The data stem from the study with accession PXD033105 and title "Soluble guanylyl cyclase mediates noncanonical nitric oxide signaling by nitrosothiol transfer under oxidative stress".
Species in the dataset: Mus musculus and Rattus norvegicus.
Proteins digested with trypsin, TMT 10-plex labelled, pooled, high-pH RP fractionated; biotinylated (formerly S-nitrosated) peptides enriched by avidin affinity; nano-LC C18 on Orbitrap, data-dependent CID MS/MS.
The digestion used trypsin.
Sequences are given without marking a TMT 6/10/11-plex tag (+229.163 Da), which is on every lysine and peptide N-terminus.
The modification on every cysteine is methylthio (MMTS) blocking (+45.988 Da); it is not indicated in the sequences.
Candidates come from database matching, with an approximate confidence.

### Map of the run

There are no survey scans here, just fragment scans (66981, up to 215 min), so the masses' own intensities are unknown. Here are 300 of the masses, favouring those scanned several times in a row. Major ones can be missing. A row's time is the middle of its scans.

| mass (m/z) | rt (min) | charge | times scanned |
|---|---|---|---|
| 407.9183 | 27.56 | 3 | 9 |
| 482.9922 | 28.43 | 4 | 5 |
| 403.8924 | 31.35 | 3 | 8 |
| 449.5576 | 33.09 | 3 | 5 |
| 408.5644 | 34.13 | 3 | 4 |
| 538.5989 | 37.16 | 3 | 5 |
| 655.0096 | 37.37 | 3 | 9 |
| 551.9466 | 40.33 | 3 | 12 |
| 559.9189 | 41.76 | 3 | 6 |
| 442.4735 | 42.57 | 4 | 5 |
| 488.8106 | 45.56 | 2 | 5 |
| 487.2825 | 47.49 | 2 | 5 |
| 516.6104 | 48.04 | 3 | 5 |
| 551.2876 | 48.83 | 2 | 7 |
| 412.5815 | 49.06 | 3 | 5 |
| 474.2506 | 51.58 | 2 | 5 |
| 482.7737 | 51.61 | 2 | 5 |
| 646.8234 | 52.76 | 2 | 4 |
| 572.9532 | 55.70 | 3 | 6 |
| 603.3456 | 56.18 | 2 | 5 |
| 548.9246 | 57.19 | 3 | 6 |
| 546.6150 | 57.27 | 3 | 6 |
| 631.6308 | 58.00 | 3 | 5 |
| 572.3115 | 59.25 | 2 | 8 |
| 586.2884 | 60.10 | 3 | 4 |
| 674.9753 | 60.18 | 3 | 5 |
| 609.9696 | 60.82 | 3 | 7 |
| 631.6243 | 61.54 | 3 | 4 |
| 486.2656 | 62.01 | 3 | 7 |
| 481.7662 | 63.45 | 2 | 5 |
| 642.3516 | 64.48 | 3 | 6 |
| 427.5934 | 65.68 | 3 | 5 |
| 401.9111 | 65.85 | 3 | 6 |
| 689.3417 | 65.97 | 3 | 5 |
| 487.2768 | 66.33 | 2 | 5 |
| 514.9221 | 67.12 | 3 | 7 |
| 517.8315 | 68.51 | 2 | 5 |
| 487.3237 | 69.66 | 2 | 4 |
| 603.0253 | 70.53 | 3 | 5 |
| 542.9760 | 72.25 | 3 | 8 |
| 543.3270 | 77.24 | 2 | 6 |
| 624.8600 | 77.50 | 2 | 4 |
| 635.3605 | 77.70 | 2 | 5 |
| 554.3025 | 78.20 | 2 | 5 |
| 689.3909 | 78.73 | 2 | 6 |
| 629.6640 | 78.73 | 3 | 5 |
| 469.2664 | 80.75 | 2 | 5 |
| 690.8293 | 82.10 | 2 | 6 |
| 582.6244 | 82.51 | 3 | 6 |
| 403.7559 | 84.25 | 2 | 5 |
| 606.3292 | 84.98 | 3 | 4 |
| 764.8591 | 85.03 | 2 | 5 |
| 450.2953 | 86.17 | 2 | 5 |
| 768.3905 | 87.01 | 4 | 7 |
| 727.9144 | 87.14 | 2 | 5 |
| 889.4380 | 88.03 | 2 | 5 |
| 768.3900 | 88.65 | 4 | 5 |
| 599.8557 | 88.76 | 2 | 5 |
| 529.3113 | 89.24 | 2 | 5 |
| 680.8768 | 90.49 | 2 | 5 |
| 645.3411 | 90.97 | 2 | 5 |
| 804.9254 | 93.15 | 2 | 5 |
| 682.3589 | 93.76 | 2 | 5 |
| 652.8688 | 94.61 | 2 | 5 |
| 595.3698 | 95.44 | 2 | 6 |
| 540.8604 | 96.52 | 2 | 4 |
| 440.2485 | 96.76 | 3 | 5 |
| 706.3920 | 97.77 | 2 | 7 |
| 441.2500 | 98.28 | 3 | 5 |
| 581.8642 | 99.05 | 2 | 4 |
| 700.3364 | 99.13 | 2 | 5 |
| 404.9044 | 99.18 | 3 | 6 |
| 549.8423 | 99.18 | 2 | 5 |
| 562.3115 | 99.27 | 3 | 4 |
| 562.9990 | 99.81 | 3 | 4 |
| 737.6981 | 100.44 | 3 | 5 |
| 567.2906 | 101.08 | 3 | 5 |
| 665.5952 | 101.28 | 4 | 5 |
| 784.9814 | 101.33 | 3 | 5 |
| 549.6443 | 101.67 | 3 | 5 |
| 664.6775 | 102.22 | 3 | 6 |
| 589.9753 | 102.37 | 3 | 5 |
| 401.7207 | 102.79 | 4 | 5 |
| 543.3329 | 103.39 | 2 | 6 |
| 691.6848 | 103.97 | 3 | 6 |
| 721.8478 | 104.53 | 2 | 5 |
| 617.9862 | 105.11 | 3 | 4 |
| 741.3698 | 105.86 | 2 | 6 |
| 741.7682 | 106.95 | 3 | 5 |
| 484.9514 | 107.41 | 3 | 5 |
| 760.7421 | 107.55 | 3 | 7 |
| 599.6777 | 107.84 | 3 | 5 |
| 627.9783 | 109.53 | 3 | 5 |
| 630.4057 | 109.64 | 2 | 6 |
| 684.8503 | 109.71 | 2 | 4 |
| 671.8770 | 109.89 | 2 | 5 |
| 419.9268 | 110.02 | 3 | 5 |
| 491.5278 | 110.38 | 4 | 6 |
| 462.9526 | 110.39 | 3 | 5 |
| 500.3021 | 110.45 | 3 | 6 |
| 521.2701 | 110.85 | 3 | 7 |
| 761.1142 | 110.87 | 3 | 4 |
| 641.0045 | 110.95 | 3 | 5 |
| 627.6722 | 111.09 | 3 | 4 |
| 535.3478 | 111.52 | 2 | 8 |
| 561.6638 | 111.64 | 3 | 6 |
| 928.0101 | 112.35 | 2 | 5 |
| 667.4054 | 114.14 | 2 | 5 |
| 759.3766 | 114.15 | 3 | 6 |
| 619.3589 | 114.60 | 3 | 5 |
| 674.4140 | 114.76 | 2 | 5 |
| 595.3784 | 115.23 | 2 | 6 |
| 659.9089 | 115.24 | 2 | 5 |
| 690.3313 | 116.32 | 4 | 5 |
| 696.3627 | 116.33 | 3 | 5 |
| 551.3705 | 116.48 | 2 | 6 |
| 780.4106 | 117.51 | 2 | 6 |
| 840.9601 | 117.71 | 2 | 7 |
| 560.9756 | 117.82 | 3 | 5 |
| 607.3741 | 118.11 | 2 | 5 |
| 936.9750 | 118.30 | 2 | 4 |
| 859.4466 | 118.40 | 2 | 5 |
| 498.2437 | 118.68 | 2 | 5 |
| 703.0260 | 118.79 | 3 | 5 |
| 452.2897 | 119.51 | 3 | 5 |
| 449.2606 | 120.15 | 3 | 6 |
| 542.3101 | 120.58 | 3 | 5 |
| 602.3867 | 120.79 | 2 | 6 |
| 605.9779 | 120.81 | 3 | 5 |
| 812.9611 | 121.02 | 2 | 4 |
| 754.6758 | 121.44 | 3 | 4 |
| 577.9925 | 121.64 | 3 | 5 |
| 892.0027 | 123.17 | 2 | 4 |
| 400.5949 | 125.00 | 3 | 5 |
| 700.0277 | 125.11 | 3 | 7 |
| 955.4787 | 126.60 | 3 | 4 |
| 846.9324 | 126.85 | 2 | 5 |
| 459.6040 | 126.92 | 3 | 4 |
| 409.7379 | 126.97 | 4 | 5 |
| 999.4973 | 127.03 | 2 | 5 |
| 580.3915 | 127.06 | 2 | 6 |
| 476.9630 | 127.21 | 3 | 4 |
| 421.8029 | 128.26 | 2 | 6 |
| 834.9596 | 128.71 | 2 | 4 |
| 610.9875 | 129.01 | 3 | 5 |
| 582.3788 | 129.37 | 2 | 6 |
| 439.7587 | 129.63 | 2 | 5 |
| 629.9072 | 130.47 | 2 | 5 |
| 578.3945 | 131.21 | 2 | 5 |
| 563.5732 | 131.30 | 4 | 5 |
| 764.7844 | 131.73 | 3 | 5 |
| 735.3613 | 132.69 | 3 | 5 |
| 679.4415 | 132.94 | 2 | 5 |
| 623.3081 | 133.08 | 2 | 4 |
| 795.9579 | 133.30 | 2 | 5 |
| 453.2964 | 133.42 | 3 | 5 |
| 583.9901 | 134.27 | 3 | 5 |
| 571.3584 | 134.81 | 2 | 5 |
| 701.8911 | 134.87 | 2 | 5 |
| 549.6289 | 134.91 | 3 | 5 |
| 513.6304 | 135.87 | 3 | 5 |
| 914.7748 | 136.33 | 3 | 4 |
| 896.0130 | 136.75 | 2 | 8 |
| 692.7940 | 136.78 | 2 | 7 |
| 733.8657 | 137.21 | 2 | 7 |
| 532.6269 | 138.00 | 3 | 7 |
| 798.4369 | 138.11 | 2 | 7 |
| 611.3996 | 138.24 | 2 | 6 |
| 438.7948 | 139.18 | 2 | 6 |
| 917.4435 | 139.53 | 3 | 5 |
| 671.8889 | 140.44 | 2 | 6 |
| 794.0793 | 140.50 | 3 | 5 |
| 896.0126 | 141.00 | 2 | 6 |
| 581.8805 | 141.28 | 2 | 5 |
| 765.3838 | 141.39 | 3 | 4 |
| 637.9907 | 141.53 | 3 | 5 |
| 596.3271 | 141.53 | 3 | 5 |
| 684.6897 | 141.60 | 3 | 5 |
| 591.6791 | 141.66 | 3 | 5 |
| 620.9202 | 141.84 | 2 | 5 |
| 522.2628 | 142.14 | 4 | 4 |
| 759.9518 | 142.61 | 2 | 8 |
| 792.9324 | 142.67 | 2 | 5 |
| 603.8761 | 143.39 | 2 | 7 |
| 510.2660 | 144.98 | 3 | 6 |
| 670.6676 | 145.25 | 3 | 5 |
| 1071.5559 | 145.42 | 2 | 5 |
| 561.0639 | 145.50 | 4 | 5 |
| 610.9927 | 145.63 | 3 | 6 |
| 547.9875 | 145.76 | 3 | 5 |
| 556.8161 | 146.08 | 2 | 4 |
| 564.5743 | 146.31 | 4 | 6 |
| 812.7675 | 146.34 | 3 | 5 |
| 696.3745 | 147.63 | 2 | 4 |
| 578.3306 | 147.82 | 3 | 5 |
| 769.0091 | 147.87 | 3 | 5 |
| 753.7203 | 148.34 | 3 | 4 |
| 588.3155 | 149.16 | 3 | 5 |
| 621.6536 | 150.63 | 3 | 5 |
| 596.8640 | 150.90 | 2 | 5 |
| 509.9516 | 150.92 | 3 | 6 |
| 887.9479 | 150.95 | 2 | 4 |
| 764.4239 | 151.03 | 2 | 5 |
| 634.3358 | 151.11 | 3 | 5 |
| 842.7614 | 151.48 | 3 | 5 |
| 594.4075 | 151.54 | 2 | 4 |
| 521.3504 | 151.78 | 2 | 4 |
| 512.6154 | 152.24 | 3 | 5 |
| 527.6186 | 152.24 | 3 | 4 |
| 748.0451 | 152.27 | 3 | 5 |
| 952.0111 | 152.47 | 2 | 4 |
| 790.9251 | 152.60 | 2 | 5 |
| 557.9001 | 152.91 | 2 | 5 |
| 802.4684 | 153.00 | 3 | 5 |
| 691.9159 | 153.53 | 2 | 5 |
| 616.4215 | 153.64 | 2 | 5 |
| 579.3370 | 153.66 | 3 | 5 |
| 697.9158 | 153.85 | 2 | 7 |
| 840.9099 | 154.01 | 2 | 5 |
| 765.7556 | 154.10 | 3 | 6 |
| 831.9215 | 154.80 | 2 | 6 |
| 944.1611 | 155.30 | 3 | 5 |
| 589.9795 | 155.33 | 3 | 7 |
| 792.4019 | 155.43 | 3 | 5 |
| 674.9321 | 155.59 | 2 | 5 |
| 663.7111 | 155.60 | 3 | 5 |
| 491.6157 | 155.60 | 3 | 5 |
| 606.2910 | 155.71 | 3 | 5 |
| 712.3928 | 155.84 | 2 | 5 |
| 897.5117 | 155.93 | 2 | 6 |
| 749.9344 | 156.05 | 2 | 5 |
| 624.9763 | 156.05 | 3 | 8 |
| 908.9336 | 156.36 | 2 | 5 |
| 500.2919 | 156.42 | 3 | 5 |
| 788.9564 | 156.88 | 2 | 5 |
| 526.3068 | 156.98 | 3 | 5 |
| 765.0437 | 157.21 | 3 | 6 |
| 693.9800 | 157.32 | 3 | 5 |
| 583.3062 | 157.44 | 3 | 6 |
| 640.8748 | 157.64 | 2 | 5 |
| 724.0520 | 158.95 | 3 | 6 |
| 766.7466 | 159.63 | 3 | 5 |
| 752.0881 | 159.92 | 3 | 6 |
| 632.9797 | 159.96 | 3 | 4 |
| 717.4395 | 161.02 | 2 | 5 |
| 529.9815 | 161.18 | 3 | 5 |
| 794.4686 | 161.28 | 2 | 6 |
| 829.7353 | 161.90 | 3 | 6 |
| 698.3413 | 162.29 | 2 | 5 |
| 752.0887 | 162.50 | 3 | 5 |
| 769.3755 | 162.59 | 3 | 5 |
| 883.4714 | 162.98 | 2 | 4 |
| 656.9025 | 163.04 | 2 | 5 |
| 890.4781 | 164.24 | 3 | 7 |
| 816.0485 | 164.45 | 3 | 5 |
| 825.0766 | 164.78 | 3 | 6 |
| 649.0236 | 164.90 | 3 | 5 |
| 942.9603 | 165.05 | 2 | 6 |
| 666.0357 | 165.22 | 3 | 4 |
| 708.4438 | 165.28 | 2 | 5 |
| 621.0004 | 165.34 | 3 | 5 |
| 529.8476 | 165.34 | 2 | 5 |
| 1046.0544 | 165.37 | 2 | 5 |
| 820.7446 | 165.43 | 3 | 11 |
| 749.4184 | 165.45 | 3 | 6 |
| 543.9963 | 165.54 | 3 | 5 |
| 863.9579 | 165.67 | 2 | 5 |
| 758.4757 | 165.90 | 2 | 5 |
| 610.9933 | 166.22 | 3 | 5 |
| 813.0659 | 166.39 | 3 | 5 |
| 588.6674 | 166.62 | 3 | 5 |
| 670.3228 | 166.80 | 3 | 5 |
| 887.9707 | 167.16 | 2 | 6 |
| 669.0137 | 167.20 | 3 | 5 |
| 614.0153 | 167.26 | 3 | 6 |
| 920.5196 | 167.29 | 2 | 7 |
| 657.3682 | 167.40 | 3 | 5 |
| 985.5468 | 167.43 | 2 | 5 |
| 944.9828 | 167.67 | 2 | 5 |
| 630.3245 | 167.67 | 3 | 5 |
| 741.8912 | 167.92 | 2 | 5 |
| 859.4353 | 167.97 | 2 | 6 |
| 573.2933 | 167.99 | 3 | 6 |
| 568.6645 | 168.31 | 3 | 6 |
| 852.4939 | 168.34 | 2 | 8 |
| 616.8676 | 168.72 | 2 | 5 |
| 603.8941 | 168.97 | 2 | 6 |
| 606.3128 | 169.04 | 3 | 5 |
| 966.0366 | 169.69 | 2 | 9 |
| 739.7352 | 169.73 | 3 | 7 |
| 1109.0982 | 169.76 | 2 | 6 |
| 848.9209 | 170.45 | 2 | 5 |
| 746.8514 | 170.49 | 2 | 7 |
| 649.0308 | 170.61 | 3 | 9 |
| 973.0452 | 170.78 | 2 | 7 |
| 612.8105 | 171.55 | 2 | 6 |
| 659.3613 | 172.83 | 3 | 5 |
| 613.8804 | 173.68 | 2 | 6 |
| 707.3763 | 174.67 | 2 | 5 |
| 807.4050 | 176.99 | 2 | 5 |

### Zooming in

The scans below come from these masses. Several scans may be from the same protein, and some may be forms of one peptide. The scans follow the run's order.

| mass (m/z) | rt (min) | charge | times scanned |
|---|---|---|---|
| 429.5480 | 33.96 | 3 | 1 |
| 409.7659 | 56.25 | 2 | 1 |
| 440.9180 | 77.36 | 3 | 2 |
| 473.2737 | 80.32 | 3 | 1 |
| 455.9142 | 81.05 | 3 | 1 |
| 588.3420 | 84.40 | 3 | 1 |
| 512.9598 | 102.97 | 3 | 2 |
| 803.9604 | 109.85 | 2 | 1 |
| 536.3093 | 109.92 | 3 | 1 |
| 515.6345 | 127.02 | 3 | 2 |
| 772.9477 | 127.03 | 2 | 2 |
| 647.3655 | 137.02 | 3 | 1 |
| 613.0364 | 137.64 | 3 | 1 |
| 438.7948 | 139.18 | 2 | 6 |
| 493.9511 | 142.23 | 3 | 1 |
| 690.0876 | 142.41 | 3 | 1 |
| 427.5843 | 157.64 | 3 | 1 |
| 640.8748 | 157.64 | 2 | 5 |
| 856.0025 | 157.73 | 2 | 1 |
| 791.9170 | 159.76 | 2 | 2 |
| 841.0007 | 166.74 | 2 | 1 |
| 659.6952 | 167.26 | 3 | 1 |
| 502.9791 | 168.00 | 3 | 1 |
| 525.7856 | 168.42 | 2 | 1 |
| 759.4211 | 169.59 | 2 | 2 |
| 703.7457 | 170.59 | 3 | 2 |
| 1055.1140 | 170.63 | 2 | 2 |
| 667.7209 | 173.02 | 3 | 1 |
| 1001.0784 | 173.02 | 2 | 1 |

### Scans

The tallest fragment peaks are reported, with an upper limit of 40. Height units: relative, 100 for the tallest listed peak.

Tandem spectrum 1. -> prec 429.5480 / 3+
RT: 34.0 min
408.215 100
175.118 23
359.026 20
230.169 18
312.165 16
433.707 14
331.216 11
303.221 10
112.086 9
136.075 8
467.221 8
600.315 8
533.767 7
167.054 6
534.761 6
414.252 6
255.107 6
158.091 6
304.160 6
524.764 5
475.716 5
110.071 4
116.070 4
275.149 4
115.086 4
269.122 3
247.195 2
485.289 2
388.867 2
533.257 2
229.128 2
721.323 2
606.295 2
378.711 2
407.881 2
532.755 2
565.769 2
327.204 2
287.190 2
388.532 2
Peak labels: 408.215 = precursor-CH4SO(3+) | 175.118 = y1 | 230.169 = intact tag | 312.165 = y4(2+) | 331.216 = b1 | 303.221 = a1 | 112.086 = imm(R-NH3) | 136.075 = imm(Y) | 467.221 = y3 | 600.315 = b4-CH4SO | 414.252 = b2-CH4SO | 158.091 = y1-NH3 | 304.160 = y2 | 485.289 = b3-CH4SO | 721.323 = y5-NH3 | 606.295 = y4-NH3
Possible identities:
* TM(+15.99)ADRYER	99%

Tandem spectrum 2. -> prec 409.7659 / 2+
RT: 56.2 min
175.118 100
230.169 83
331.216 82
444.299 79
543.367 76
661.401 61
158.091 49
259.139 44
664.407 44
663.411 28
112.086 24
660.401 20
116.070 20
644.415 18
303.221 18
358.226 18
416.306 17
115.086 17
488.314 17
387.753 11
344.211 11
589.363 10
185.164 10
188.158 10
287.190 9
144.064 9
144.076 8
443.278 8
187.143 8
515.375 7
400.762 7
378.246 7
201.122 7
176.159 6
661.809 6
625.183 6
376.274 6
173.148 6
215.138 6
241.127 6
Peak labels: -
Possible identities: no reliable match

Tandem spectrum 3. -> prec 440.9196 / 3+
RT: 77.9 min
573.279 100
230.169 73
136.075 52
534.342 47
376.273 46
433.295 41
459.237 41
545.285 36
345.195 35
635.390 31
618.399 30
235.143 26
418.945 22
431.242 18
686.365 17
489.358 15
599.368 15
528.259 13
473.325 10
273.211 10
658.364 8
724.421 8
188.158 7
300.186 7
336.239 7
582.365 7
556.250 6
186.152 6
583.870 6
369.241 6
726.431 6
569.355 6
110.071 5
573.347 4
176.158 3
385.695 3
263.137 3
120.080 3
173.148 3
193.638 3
Peak labels: 573.279 = b3 | 230.169 = intact tag | 534.342 = y3 | 376.273 = y1 | 433.295 = y2 | 459.237 = b2 | 545.285 = a3 | 345.195 = b1 | 635.390 = y4 | 431.242 = a2 | 686.365 = b4 | 658.364 = a4 | 556.250 = b3-NH3
Possible identities:
* DNNITTGK	85%
* DNNLTTGK	15%

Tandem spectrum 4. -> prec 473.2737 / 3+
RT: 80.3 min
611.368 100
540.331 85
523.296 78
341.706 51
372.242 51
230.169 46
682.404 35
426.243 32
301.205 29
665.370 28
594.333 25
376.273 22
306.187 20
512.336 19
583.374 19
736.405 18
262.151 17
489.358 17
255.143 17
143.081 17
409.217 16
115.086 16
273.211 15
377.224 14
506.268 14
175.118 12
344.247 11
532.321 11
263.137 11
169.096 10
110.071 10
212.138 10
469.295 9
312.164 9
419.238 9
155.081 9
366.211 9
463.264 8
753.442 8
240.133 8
Peak labels: 611.368 = b5 | 540.331 = b4 | 523.296 = y5 | 372.242 = b2 | 230.169 = intact tag | 682.404 = b6 | 426.243 = y4 | 301.205 = b1 | 665.370 = y7 | 594.333 = y6 | 512.336 = a4 | 583.374 = a5 | 736.405 = y8 | 262.151 = y5(2+) | 255.143 = y2-NH3 | 143.081 = int(AA) | 409.217 = y4-NH3 | 115.086 = int(AA-CO) | 273.211 = a1 | 506.268 = y5-NH3 | 175.118 = y1 | 344.247 = a2 | 169.096 = int(AP) | 469.295 = b3 | 312.164 = y3-NH3 | 155.081 = int(PG) | 753.442 = b7 | 240.133 = int(APA)
Possible identities:
* AAPAAAAAAPPGPR	99%

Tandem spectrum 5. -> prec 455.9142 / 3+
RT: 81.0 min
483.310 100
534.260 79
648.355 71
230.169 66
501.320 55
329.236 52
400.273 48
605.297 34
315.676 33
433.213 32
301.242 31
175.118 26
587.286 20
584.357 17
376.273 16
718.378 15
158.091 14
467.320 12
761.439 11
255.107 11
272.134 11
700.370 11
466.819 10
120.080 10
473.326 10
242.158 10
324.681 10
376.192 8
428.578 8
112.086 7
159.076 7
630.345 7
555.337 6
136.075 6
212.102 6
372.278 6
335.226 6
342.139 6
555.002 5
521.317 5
Peak labels: 483.310 = b3-H2O | 534.260 = y5 | 648.355 = b4 | 230.169 = intact tag | 501.320 = b3 | 329.236 = b1 | 400.273 = b2 | 605.297 = y6 | 433.213 = y4 | 301.242 = a1 | 175.118 = y1 | 587.286 = y6-H2O | 584.357 = b4-CH4SO | 718.378 = y7 | 158.091 = y1-NH3 | 761.439 = b5 | 272.134 = y2-NH3 | 700.370 = y7-H2O | 473.326 = a3 | 376.192 = y3 | 112.086 = imm(R-NH3) | 159.076 = int(TG) | 630.345 = b4-H2O | 372.278 = a2
Possible identities:
* VATM(+15.99)LATGSNR	99%

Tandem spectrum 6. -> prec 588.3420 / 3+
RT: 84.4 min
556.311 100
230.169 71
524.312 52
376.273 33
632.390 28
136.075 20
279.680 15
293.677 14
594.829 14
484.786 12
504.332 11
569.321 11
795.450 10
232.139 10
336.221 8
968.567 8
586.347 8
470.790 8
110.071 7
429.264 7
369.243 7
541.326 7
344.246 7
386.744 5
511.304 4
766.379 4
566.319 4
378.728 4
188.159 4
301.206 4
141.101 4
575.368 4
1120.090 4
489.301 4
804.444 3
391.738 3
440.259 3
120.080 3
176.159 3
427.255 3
Peak labels: 230.169 = intact tag | 376.273 = y1 | 632.390 = y4 | 136.075 = imm(Y) | 293.677 = b3(2+) | 594.829 = b9(2+) | 484.786 = b7(2+) | 504.332 = y2 | 569.321 = b3-NH3 | 795.450 = y5 | 968.567 = b7 | 586.347 = b3 | 566.319 = b8(2+) | 575.368 = y3 | 391.738 = b5-H2O(2+) | 440.259 = b6-H2O(2+)
Possible identities:
* RAEITPAYGAQK	99%

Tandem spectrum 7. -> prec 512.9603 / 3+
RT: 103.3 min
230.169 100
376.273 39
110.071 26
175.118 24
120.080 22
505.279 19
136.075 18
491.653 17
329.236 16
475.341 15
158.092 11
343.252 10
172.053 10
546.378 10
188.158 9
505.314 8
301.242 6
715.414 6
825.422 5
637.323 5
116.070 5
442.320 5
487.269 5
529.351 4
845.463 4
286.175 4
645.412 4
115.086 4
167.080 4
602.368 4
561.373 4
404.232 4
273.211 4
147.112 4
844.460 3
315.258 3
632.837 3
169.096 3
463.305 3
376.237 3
Peak labels: 230.169 = intact tag | 376.273 = y1 | 505.279 = b3 | 475.341 = y2 | 546.378 = y3 | 715.414 = b5 | 487.269 = b3-H2O | 529.351 = y3-NH3 | 404.232 = b2 | 844.460 = b6 | 376.237 = a2
Possible identities:
* SSTPIEM(+15.99)AVK	99%

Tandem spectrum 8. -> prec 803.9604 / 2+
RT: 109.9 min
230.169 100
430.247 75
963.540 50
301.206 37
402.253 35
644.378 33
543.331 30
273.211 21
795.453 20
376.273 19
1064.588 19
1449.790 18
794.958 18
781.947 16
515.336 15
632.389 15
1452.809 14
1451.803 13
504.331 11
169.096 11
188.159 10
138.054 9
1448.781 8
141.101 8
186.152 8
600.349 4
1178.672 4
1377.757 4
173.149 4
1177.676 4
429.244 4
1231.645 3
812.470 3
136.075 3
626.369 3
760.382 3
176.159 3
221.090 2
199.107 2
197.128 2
Against scan 6, the neutral mass is about 156.10 Da lighter. Recurring here: that scan's y1, y2, y4 and y5. Shifted by that mass: scan 6's b3 to 430.247 (b2 here), b7 to 812.470 (b6 here).
Peak labels: 230.169 = intact tag | 430.247 = b2 | 963.540 = y7 | 301.206 = b1 | 402.253 = a2 | 644.378 = b4 | 543.331 = b3 | 273.211 = a1 | 795.453 = y5 | 376.273 = y1 | 1064.588 = y8 | 794.958 = precursor-H2O(2+) | 515.336 = a3 | 632.389 = y4 | 504.331 = y2 | 169.096 = int(PA) | 141.101 = int(PA-CO) | 1178.672 = y9 M+1 | 1177.676 = y9 | 1231.645 = b10 | 812.470 = b6 | 136.075 = imm(Y) | 626.369 = b4-H2O | 221.090 = int(YG) | 199.107 = int(TP)
Possible identities:
* AEITPAYGAQK	99%

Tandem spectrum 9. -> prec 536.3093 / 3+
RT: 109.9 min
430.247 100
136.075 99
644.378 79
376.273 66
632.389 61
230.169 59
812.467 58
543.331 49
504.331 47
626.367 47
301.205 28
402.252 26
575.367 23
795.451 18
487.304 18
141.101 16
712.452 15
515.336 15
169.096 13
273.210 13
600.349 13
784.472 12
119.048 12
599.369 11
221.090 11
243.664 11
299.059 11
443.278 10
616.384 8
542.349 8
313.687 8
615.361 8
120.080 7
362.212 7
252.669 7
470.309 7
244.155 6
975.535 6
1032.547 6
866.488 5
The same neutral mass as scan 8, at another charge and at about the same time. Recurring here: that scan's b2, b3, b4, b6, y1, y2, y4 and y5.
Peak labels: 430.247 = b2 | 136.075 = imm(Y) | 644.378 = b4 | 376.273 = y1 | 632.389 = y4 | 230.169 = intact tag | 812.467 = b6 | 543.331 = b3 | 504.331 = y2 | 626.367 = b4-H2O | 301.205 = b1 | 402.252 = a2 | 575.367 = y3 | 795.451 = y5 | 487.304 = y2-NH3 | 141.101 = int(PA-CO) | 515.336 = a3 | 169.096 = int(PA) | 273.210 = a1 | 784.472 = a6 | 221.090 = int(YG) | 616.384 = a4 | 615.361 = y4-NH3 | 252.669 = y2(2+) | 244.155 = y2-NH3(2+) | 975.535 = b7 | 1032.547 = b8 | 866.488 = y6
Possible identities:
* AEITPAYGAQK	99%

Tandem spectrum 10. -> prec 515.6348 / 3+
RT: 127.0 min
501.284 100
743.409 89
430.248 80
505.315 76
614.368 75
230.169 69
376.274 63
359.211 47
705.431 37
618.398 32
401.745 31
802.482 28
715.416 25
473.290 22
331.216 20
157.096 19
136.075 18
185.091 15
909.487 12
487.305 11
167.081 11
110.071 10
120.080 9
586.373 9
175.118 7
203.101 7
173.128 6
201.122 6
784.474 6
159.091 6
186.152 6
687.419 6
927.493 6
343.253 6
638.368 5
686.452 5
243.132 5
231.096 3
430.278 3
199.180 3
Peak labels: 501.284 = b3 | 743.409 = b5 | 430.248 = b2 | 505.315 = y2 | 614.368 = b4 | 230.169 = intact tag | 376.274 = y1 | 359.211 = b1 | 705.431 = y4 | 618.398 = y3 | 401.745 = y5(2+) | 802.482 = y5 | 715.416 = a5 | 473.290 = a3 | 331.216 = a1 | 157.096 = int(PS-CO) | 185.091 = int(PS) | 909.487 = b7-H2O | 487.305 = y2-H2O | 167.081 = int(PS-H2O) | 586.373 = a4 | 173.128 = int(SL-CO) | 201.122 = int(SL) | 784.474 = y5-H2O | 687.419 = y4-H2O | 927.493 = b7 | 243.132 = int(LE)
Possible identities:
* EAALEPSLEK	99%

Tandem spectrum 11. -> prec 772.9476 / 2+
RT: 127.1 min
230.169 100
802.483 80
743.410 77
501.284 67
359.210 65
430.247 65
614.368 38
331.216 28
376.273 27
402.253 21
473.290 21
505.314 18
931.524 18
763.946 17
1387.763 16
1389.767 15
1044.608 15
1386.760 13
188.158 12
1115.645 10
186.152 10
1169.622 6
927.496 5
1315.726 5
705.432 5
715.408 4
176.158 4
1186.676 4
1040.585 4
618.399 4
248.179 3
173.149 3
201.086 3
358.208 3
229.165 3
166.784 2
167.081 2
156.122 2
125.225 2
Same neutral mass as scan 10, at another charge and at about the same time. The peaks in common include scan 10's b4, b5, b7, y1, y2, y3, y4 and y5.
Peak labels: 230.169 = intact tag | 802.483 = y5 | 743.410 = b5 | 501.284 = b3 | 359.210 = b1 | 430.247 = b2 | 614.368 = b4 | 331.216 = a1 | 376.273 = y1 | 402.253 = a2 | 473.290 = a3 | 505.314 = y2 | 931.524 = y6 | 763.946 = precursor-H2O(2+) | 1044.608 = y7 | 1115.645 = y8 | 1169.622 = b9 | 927.496 = b7 | 705.432 = y4 | 1186.676 = y9 | 1040.585 = b8 | 618.399 = y3
Possible identities:
* EAALEPSLEK	99%

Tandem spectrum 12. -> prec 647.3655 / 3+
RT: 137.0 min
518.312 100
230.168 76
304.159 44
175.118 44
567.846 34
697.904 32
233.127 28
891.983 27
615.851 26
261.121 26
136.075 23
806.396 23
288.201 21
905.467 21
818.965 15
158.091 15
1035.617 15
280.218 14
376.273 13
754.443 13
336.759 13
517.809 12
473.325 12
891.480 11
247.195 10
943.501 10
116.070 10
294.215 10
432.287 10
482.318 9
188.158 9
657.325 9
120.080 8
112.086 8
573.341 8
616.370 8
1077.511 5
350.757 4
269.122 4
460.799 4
Peak labels: 518.312 = b5(2+) | 230.168 = intact tag | 304.159 = y2 | 175.118 = y1 | 567.846 = b6(2+) | 697.904 = b8(2+) | 233.127 = int(PY-CO) | 261.121 = int(PY) | 136.075 = imm(Y) | 806.396 = y6 | 905.467 = y7 | 818.965 = b10(2+) | 158.091 = y1-NH3 | 1035.617 = b5 | 754.443 = b9(2+) | 294.215 = b1(2+) | 432.287 = b3(2+) | 112.086 = imm(R-NH3) | 616.370 = b7(2+) | 1077.511 = y9 | 350.757 = b2(2+) | 460.799 = b4(2+)
Possible identities:
* KLYGDVPYIEER	99%

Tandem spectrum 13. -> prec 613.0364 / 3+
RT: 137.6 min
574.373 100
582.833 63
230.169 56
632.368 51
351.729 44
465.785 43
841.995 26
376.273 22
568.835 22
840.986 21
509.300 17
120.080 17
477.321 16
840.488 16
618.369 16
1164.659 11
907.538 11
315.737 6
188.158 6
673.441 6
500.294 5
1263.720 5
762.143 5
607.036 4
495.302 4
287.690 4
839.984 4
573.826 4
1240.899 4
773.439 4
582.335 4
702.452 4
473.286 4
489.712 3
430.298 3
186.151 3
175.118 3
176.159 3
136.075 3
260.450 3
Peak labels: 574.373 = y3 | 582.833 = b6(2+) | 230.169 = intact tag | 632.368 = b7(2+) | 351.729 = b2(2+) | 465.785 = b4(2+) | 376.273 = y1 | 509.300 = b5(2+) | 120.080 = imm(F) | 477.321 = y2 | 1164.659 = b6 | 907.538 = y6 | 673.441 = y4 | 500.294 = b5-H2O(2+) | 1263.720 = b7 | 607.036 = precursor-H2O(3+) | 287.690 = y3(2+) | 573.826 = b6-H2O(2+) | 702.452 = b2
Possible identities:
* KDIDSFVPTK	99%

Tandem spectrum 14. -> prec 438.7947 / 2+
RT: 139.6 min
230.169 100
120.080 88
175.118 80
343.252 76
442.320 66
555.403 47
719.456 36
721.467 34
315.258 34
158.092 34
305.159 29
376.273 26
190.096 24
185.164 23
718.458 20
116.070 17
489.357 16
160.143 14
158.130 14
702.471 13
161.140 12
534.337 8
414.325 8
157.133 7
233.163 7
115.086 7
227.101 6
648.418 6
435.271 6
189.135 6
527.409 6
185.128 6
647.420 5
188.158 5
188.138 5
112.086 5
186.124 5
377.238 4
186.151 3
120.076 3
Peak labels: -
Possible identities: unidentified

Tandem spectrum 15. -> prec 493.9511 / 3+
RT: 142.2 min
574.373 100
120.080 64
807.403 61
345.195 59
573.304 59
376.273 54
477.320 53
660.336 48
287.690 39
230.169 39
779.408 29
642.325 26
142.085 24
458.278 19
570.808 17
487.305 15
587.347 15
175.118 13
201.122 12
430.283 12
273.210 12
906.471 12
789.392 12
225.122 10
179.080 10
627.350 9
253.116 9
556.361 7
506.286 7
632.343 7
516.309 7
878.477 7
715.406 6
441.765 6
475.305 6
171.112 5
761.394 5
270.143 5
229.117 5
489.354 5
Compared with scan 13, the neutral mass is about 357.26 Da lighter. Shared peaks include that scan's y1, y2, y3 and y3(2+). Moved by the same mass: that scan's b2 to 345.195 (b1 here), b6 to 807.403 (b5 here), b7 to 906.471 (b6 here).
Peak labels: 574.373 = y3 | 120.080 = imm(F) | 807.403 = b5 | 345.195 = b1 | 573.304 = b3 | 376.273 = y1 | 477.320 = y2 | 660.336 = b4 | 287.690 = y3(2+) | 230.169 = intact tag | 779.408 = a5 | 642.325 = b4-H2O | 458.278 = b2 | 201.122 = int(ID-CO) | 430.283 = a2 | 906.471 = b6 | 789.392 = b5-H2O | 556.361 = y3-H2O | 632.343 = a4 | 878.477 = a6 | 229.117 = int(ID)
Possible identities:
* DIDSFVPTK	99%

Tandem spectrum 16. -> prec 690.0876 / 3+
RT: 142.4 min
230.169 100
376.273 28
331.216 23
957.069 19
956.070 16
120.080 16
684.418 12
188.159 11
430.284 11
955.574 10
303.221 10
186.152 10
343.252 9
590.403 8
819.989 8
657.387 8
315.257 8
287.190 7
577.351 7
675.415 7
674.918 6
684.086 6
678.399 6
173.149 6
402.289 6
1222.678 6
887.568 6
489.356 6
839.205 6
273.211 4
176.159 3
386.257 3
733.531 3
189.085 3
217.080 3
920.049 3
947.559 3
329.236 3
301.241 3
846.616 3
Peak labels: 230.169 = intact tag | 376.273 = y1 | 331.216 = b1 | 120.080 = imm(F) | 684.418 = precursor-NH3(3+) | 430.284 = b2 | 303.221 = a1 | 819.989 = y10(2+) | 577.351 = b3 | 684.086 = precursor-H2O(3+) | 678.399 = b4 | 402.289 = a2 | 733.531 = y2 | 846.616 = y3
Possible identities:
* TVFTTENSILKK	99%

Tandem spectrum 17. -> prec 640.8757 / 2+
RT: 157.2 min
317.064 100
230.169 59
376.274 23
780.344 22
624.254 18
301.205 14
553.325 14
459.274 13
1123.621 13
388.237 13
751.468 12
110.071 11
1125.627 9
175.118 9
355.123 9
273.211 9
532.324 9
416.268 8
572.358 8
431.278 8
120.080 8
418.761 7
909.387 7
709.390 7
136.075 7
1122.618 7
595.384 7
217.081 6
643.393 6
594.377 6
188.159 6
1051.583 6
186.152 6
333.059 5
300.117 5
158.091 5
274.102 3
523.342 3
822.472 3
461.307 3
Peak labels: 230.169 = intact tag | 376.274 = y1 | 301.205 = b1 | 459.274 = b3 | 388.237 = b2 | 273.211 = a1 | 572.358 = b4 | 431.278 = a3 | 709.390 = y4 | 643.393 = b5 | 822.472 = y5
Possible identities:
* ASALACLK	99%

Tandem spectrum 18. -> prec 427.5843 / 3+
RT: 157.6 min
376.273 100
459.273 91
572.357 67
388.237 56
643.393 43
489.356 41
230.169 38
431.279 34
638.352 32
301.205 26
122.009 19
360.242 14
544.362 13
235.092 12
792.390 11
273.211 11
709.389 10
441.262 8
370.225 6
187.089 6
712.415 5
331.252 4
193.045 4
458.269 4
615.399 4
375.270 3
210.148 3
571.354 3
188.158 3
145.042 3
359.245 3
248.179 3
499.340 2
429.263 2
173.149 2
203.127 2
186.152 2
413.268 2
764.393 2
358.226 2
Same neutral mass as scan 17, at another charge and at about the same time. Shared peaks include that scan's b1, b2, b3, b4, b5, y1 and y4.
Peak labels: 376.273 = y1 | 459.273 = b3 | 572.357 = b4 | 388.237 = b2 | 643.393 = b5 | 489.356 = y2 | 230.169 = intact tag | 431.279 = a3 | 638.352 = y3 | 301.205 = b1 | 360.242 = a2 | 544.362 = a4 | 792.390 = b6 | 273.211 = a1 | 709.389 = y4 | 441.262 = b3-H2O | 370.225 = b2-H2O | 615.399 = a5 | 359.245 = y1-NH3 | 764.393 = a6
Possible identities:
* ASALACLK	99%

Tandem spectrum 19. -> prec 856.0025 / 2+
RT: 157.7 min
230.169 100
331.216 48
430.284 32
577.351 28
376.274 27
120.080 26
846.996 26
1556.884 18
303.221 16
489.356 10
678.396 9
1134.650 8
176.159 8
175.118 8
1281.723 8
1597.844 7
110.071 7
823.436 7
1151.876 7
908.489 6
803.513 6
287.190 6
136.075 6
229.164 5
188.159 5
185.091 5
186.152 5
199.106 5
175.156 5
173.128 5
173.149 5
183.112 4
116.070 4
Against scan 16, this peptide measures about 357.25 Da lighter. The peaks in common include that scan's b1, b2, b3, b4 and y1. Shifted by that mass: scan 16's y3 to 489.356 (y2 here).
Peak labels: 230.169 = intact tag | 331.216 = b1 | 430.284 = b2 | 577.351 = b3 | 376.274 = y1 | 120.080 = imm(F) | 846.996 = precursor-H2O(2+) | 303.221 = a1 | 489.356 = y2 | 678.396 = b4 | 1134.650 = y8 | 1281.723 = y9 | 908.489 = b6 | 803.513 = y5
Possible identities:
* TVFTTENSILK	99%

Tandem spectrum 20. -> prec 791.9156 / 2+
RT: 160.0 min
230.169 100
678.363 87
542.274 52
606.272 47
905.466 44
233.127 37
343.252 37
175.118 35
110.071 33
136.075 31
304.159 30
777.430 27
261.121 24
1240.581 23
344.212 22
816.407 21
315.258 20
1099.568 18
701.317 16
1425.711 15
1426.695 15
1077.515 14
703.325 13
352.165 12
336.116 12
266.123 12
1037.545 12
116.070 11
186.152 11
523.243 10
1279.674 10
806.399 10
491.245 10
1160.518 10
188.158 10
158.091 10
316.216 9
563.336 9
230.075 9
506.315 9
Compared with scan 12, the neutral mass is about 357.26 Da lighter. Recurring here: scan 12's y1, y2, y6, y7 and y9. Shifted by that mass: scan 12's b5 to 678.363 (b4 here).
Peak labels: 230.169 = intact tag | 678.363 = b4 | 905.466 = y7 | 233.127 = int(PY-CO) | 343.252 = b1 | 175.118 = y1 | 136.075 = imm(Y) | 304.159 = y2 | 777.430 = b5 | 261.121 = int(PY) | 1240.581 = y10 | 315.258 = a1 | 1077.515 = y9 | 336.116 = int(YGD) | 1037.545 = b7 | 1279.674 = b9 | 806.399 = y6 | 158.091 = y1-NH3 | 563.336 = b3 | 506.315 = b2
Possible identities:
* LYGDVPYIEER	99%

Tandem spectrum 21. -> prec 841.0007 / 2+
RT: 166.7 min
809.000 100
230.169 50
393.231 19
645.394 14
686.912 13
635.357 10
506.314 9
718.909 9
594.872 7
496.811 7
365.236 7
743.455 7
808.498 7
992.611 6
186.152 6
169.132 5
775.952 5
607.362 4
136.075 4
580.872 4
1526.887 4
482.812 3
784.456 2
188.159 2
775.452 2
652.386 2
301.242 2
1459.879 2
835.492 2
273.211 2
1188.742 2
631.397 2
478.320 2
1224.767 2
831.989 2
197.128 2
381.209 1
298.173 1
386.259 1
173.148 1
Peak labels: 809.000 = precursor-CH4SO(2+) | 230.169 = intact tag | 393.231 = b1 | 645.394 = b7(2+) | 635.357 = b3 | 506.314 = b2 | 718.909 = b8(2+) | 594.872 = b6(2+) | 365.236 = a1 | 992.611 = b4 | 607.362 = a3 | 136.075 = imm(Y) | 775.452 = b9(2+) | 1188.742 = b6 | 478.320 = a2 | 1224.767 = y9-CH4SO | 831.989 = precursor-H2O(2+) | 298.173 = int(PVT)
Possible identities:
* YLEKPVTM(+15.99)LL	99%

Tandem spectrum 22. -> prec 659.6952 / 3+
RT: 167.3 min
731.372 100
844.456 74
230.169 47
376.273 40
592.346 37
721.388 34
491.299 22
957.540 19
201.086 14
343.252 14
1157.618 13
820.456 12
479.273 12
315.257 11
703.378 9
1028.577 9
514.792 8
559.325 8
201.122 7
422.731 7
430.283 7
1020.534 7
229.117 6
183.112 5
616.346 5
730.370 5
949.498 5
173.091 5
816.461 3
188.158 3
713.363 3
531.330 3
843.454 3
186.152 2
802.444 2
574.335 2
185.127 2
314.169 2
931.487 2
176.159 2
Peak labels: 731.372 = b5 | 844.456 = b6 | 230.169 = intact tag | 376.273 = y1 | 592.346 = y3 | 721.388 = y4 | 491.299 = y2 | 957.540 = b7 | 201.086 = int(AE) | 343.252 = b1 | 1157.618 = b9 | 820.456 = y5 | 315.257 = a1 | 703.378 = y4-H2O | 1028.577 = b8 | 559.325 = b3 | 201.122 = int(DL-CO) | 430.283 = b2 | 1020.534 = y7 | 229.117 = int(DL) | 616.346 = b4 | 949.498 = y6 | 173.091 = int(AE-CO) | 816.461 = a6 | 713.363 = b5-H2O | 531.330 = a3 | 802.444 = y5-H2O | 574.335 = y3-H2O | 185.127 = int(IA) | 314.169 = int(IAE) | 931.487 = y6-H2O
Possible identities:
* ISEGDLIAEVETDK	99%

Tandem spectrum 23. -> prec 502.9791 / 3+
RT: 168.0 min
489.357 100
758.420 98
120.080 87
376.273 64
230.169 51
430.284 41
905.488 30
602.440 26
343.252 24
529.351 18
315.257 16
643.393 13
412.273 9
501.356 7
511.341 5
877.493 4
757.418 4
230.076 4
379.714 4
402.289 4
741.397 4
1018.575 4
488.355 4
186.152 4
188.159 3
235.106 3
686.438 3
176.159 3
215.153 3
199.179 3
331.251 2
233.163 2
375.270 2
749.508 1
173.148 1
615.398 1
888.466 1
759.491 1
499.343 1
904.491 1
Peak labels: 489.357 = y2 | 758.420 = b5 | 120.080 = imm(F) | 376.273 = y1 | 230.169 = intact tag | 430.284 = b2 | 905.488 = b6 | 602.440 = y3 | 343.252 = b1 | 529.351 = b3 | 315.257 = a1 | 643.393 = b4 | 412.273 = b2-H2O | 501.356 = a3 | 511.341 = b3-H2O | 877.493 = a6 | 230.076 = int(ND) | 402.289 = a2 | 741.397 = b5-NH3 | 1018.575 = b7 | 749.508 = y4 | 615.398 = a4 | 888.466 = b6-NH3
Possible identities:
* ISVNDFIIK	99%

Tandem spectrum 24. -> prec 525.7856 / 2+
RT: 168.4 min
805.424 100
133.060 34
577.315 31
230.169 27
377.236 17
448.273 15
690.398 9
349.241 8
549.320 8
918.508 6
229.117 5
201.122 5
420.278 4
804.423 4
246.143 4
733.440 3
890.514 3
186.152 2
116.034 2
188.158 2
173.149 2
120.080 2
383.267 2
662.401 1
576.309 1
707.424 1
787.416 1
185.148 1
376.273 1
Peak labels: 805.424 = b5 | 133.060 = y1 | 577.315 = b3 | 230.169 = intact tag | 377.236 = b1 | 448.273 = b2 | 690.398 = b4 | 349.241 = a1 | 549.320 = a3 | 918.508 = b6 | 229.117 = y2-NH3 | 420.278 = a2 | 246.143 = y2 | 890.514 = a6 | 116.034 = y1-NH3 | 120.080 = imm(F) | 662.401 = a4 | 787.416 = b5-H2O
Possible identities:
* FAELDIN	99%

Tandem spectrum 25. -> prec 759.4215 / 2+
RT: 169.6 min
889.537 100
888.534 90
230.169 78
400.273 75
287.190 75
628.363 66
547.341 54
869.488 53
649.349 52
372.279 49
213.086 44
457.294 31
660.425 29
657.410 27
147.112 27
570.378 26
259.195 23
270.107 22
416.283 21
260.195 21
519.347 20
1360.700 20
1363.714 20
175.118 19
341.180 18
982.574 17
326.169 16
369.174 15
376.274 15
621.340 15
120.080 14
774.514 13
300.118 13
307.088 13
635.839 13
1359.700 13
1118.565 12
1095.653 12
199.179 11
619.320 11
Peak labels: 230.169 = intact tag | 400.273 = b2 | 287.190 = b1 | 869.488 = b7 | 649.349 = y5 | 372.279 = a2 | 457.294 = b3 | 657.410 = b5 | 570.378 = b4 | 259.195 = a1 | 175.118 = y1 | 982.574 = b8 | 326.169 = int(PDL) | 300.118 = int(SPD) | 307.088 = y2-NH3 | 1118.565 = y10 | 1095.653 = b9
Possible identities:
* GLGLSPDLIVCR	99%

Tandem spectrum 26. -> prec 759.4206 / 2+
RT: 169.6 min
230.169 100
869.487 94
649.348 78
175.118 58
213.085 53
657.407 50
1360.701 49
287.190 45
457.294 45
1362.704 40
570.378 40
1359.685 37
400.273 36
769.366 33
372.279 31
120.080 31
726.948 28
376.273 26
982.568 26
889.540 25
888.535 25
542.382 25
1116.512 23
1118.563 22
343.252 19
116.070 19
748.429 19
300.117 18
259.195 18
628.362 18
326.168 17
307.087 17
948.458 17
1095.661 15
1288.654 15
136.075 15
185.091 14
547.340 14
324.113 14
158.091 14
Same precursor as scan 25 and at about the same time. The peaks in common include that scan's b4, b5, b7, b8, b9, y1, y5 and y10.
Peak labels: 230.169 = intact tag | 869.487 = b7 | 649.348 = y5 | 175.118 = y1 | 213.085 = int(PD) | 657.407 = b5 | 287.190 = b1 | 457.294 = b3 | 570.378 = b4 | 400.273 = b2 | 372.279 = a2 | 982.568 = b8 | 542.382 = a4 | 1118.563 = y10 | 300.117 = int(SPD) | 259.195 = a1 | 326.168 = int(PDL) | 307.087 = y2-NH3 | 948.458 = y8 | 1095.661 = b9 | 185.091 = int(SP) | 324.113 = y2 | 158.091 = y1-NH3
Possible identities:
* GLGLSPDLIVCR	99%

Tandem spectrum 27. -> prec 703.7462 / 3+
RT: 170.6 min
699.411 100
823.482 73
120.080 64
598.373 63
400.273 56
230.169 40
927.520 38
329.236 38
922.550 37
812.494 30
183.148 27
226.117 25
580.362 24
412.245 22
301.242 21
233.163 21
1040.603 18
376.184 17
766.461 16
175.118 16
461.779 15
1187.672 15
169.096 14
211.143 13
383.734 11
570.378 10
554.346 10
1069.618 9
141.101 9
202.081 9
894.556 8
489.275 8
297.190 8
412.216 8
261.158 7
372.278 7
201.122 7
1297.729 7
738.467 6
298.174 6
Peak labels: 699.411 = y6 | 823.482 = b7 | 120.080 = imm(F) | 598.373 = b4 | 400.273 = b2 | 230.169 = intact tag | 927.520 = y8 | 329.236 = b1 | 922.550 = b8 | 812.494 = y7 | 183.148 = int(IP-CO) | 226.117 = int(PAG) | 580.362 = b4-H2O | 301.242 = a1 | 233.163 = int(FI-CO) | 1040.603 = y9 | 376.184 = int(FID) | 766.461 = b6 | 175.118 = y1 | 1187.672 = y10 | 169.096 = int(AP) | 211.143 = int(IP) | 570.378 = a4 | 1069.618 = b9 | 141.101 = int(AP-CO) | 202.081 = int(SN) | 894.556 = a8 | 489.275 = y4 | 412.216 = int(PISN) | 261.158 = int(FI) | 372.278 = a2 | 201.122 = int(IS) | 1297.729 = b11 | 738.467 = a6 | 298.174 = int(PIS)
Possible identities:
* VAPTPAGVFIDIPISNIR	99%

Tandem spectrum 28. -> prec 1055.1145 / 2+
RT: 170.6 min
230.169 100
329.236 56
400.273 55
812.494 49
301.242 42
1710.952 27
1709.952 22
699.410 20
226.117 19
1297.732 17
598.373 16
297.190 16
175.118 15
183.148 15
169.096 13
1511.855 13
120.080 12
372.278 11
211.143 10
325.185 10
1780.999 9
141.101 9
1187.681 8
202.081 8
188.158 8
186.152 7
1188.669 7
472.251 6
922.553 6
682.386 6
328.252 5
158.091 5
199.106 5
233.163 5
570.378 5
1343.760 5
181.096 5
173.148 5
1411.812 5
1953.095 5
Same neutral mass as scan 27, at another charge and at about the same time. The peaks in common include scan 27's b2, b4, b8, b11, y1, y6, y7 and y10.
Peak labels: 230.169 = intact tag | 329.236 = b1 | 400.273 = b2 | 812.494 = y7 | 301.242 = a1 | 1710.952 = y16 M+1 | 1709.952 = y16 | 699.410 = y6 | 226.117 = int(PAG) | 1297.732 = b11 | 598.373 = b4 | 175.118 = y1 | 183.148 = int(IP-CO) | 169.096 = int(AP) | 1511.855 = y14 | 120.080 = imm(F) | 372.278 = a2 | 211.143 = int(IP) | 325.185 = int(PAGV) | 1780.999 = y17 | 141.101 = int(AP-CO) | 1187.681 = y10 | 202.081 = int(SN) | 472.251 = y4-NH3 | 922.553 = b8 | 682.386 = y6-NH3 | 158.091 = y1-NH3 | 199.106 = int(PT) | 570.378 = a4 | 1343.760 = y12 | 181.096 = int(PT-H2O)
Possible identities:
* VAPTPAGVFIDIPISNIR	90%

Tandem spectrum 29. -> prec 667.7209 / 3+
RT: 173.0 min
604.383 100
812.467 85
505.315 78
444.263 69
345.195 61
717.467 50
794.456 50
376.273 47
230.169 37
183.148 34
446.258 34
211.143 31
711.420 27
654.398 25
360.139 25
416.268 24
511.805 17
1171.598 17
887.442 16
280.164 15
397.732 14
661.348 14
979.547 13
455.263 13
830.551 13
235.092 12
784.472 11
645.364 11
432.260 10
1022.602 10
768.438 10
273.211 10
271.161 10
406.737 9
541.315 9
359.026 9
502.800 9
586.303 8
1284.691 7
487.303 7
Peak labels: 604.383 = y3 | 812.467 = b6 | 505.315 = y2 | 444.263 = b2 | 345.195 = b1 | 717.467 = y4 | 794.456 = b6-H2O | 376.273 = y1 | 230.169 = intact tag | 183.148 = int(PL-CO) | 211.143 = int(PL) | 711.420 = b5 | 654.398 = b4 | 360.139 = int(PLC) | 416.268 = a2 | 1171.598 = b9 | 979.547 = y6 | 830.551 = y5 | 784.472 = a6 | 1022.602 = b8 | 541.315 = b3 | 586.303 = int(PLCII) | 1284.691 = b10 | 487.303 = y2-H2O
Possible identities:
* DVPLGTPLCIIVEK	99%

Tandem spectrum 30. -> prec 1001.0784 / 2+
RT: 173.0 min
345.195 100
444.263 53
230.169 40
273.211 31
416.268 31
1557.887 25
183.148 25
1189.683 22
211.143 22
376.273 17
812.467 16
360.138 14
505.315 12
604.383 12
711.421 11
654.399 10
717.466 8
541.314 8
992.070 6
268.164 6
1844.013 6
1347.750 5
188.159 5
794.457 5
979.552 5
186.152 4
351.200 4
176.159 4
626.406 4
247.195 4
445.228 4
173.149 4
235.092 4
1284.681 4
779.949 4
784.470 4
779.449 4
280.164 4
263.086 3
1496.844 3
The same neutral mass as scan 29, in a different charge state and at about the same time. Recurring here: scan 29's b5, b6, b10, y1, y2, y3, y4 and y6.
Peak labels: 345.195 = b1 | 444.263 = b2 | 230.169 = intact tag | 416.268 = a2 | 1557.887 = y12 | 183.148 = int(PL-CO) | 1189.683 = y8 | 211.143 = int(PL) | 376.273 = y1 | 812.467 = b6 | 360.138 = int(PLC) | 505.315 = y2 | 604.383 = y3 | 711.421 = b5 | 654.399 = b4 | 717.466 = y4 | 541.314 = b3 | 992.070 = precursor-H2O(2+) | 268.164 = int(PLG) | 1347.750 = y10 | 794.457 = b6-H2O | 979.552 = y6 | 626.406 = a4 | 235.092 = int(LC-CO) | 1284.681 = b10 | 779.949 = y12(2+) M+1 | 784.470 = a6 | 779.449 = y12(2+) | 263.086 = int(LC) | 1496.844 = b12
Possible identities:
* DVPLGTPLCIIVEK	99%

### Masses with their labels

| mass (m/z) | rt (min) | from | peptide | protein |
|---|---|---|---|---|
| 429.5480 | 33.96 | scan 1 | TM(+15.99)ADRYER | Ctps2 |
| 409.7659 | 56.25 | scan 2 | unknown | - |
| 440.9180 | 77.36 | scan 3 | DNNITTGK | Ctps2 (or a close relative) |
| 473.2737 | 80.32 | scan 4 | AAPAAAAAAPPGPR | Dlat |
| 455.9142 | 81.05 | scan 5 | VATM(+15.99)LATGSNR | Ghitm |
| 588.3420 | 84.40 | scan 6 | RAEITPAYGAQK | Ghitm |
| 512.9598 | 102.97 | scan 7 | SSTPIEM(+15.99)AVK | Ctps2 |
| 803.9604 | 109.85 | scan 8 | AEITPAYGAQK | Ghitm |
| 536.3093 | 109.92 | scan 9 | AEITPAYGAQK | Ghitm |
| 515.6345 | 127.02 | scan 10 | EAALEPSLEK | Ghitm |
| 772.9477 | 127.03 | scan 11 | EAALEPSLEK | Ghitm |
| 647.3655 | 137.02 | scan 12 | KLYGDVPYIEER | Ctps2 |
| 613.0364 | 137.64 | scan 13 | KDIDSFVPTK | Dlat |
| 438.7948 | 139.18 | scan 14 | unknown | - |
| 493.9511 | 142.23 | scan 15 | DIDSFVPTK | Dlat |
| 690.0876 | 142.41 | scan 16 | TVFTTENSILKK | Ctps2 |
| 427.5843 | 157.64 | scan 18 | ASALACLK | Dlat |
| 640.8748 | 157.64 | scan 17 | ASALACLK | Dlat |
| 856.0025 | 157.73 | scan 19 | TVFTTENSILK | Ctps2 |
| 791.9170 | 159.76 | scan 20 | LYGDVPYIEER | Ctps2 |
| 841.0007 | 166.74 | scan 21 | YLEKPVTM(+15.99)LL | Dlat |
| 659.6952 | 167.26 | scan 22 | ISEGDLIAEVETDK | Dlat |
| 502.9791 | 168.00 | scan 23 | ISVNDFIIK | Dlat |
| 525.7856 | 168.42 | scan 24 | FAELDIN | Ctps2 |
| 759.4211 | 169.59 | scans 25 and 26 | GLGLSPDLIVCR | Ctps2 |
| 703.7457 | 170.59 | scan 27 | VAPTPAGVFIDIPISNIR | Dlat |
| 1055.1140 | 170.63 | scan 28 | VAPTPAGVFIDIPISNIR | Dlat |
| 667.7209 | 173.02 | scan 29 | DVPLGTPLCIIVEK | Dlat |
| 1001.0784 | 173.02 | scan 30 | DVPLGTPLCIIVEK | Dlat |

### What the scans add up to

- Scans 1, 3, 7, 12, 16, 19, 20, 24, 25 and 26: 9 peptides of CTP synthase 2 (Ctps2, Q5U2N0, Rattus norvegicus). These scans cover residues 85-92, 206-227, 287-294, 455-477 and 580-586 of its 586 residues. 1 of the peptides could also come from a close relative.
- Scans 4, 13, 15, 17, 18, 21, 22, 23, 27, 28, 29 and 30: 9 peptides of Dihydrolipoyllysine-residue acetyltransferase component of pyruvate dehydrogenase complex, mitochondrial (Dlat, P08461, Rattus norvegicus). These scans cover residues 110-123, 273-286, 373-414, 459-475 and 623-632 of its 632 residues.
- Scans 5, 6, 8, 9, 10 and 11: 4 peptides of Growth hormone-inducible transmembrane protein (Ghitm, Q5XIA8, Rattus norvegicus). These scans cover residues 65-74, 302-313 and 334-344 of its 346 residues.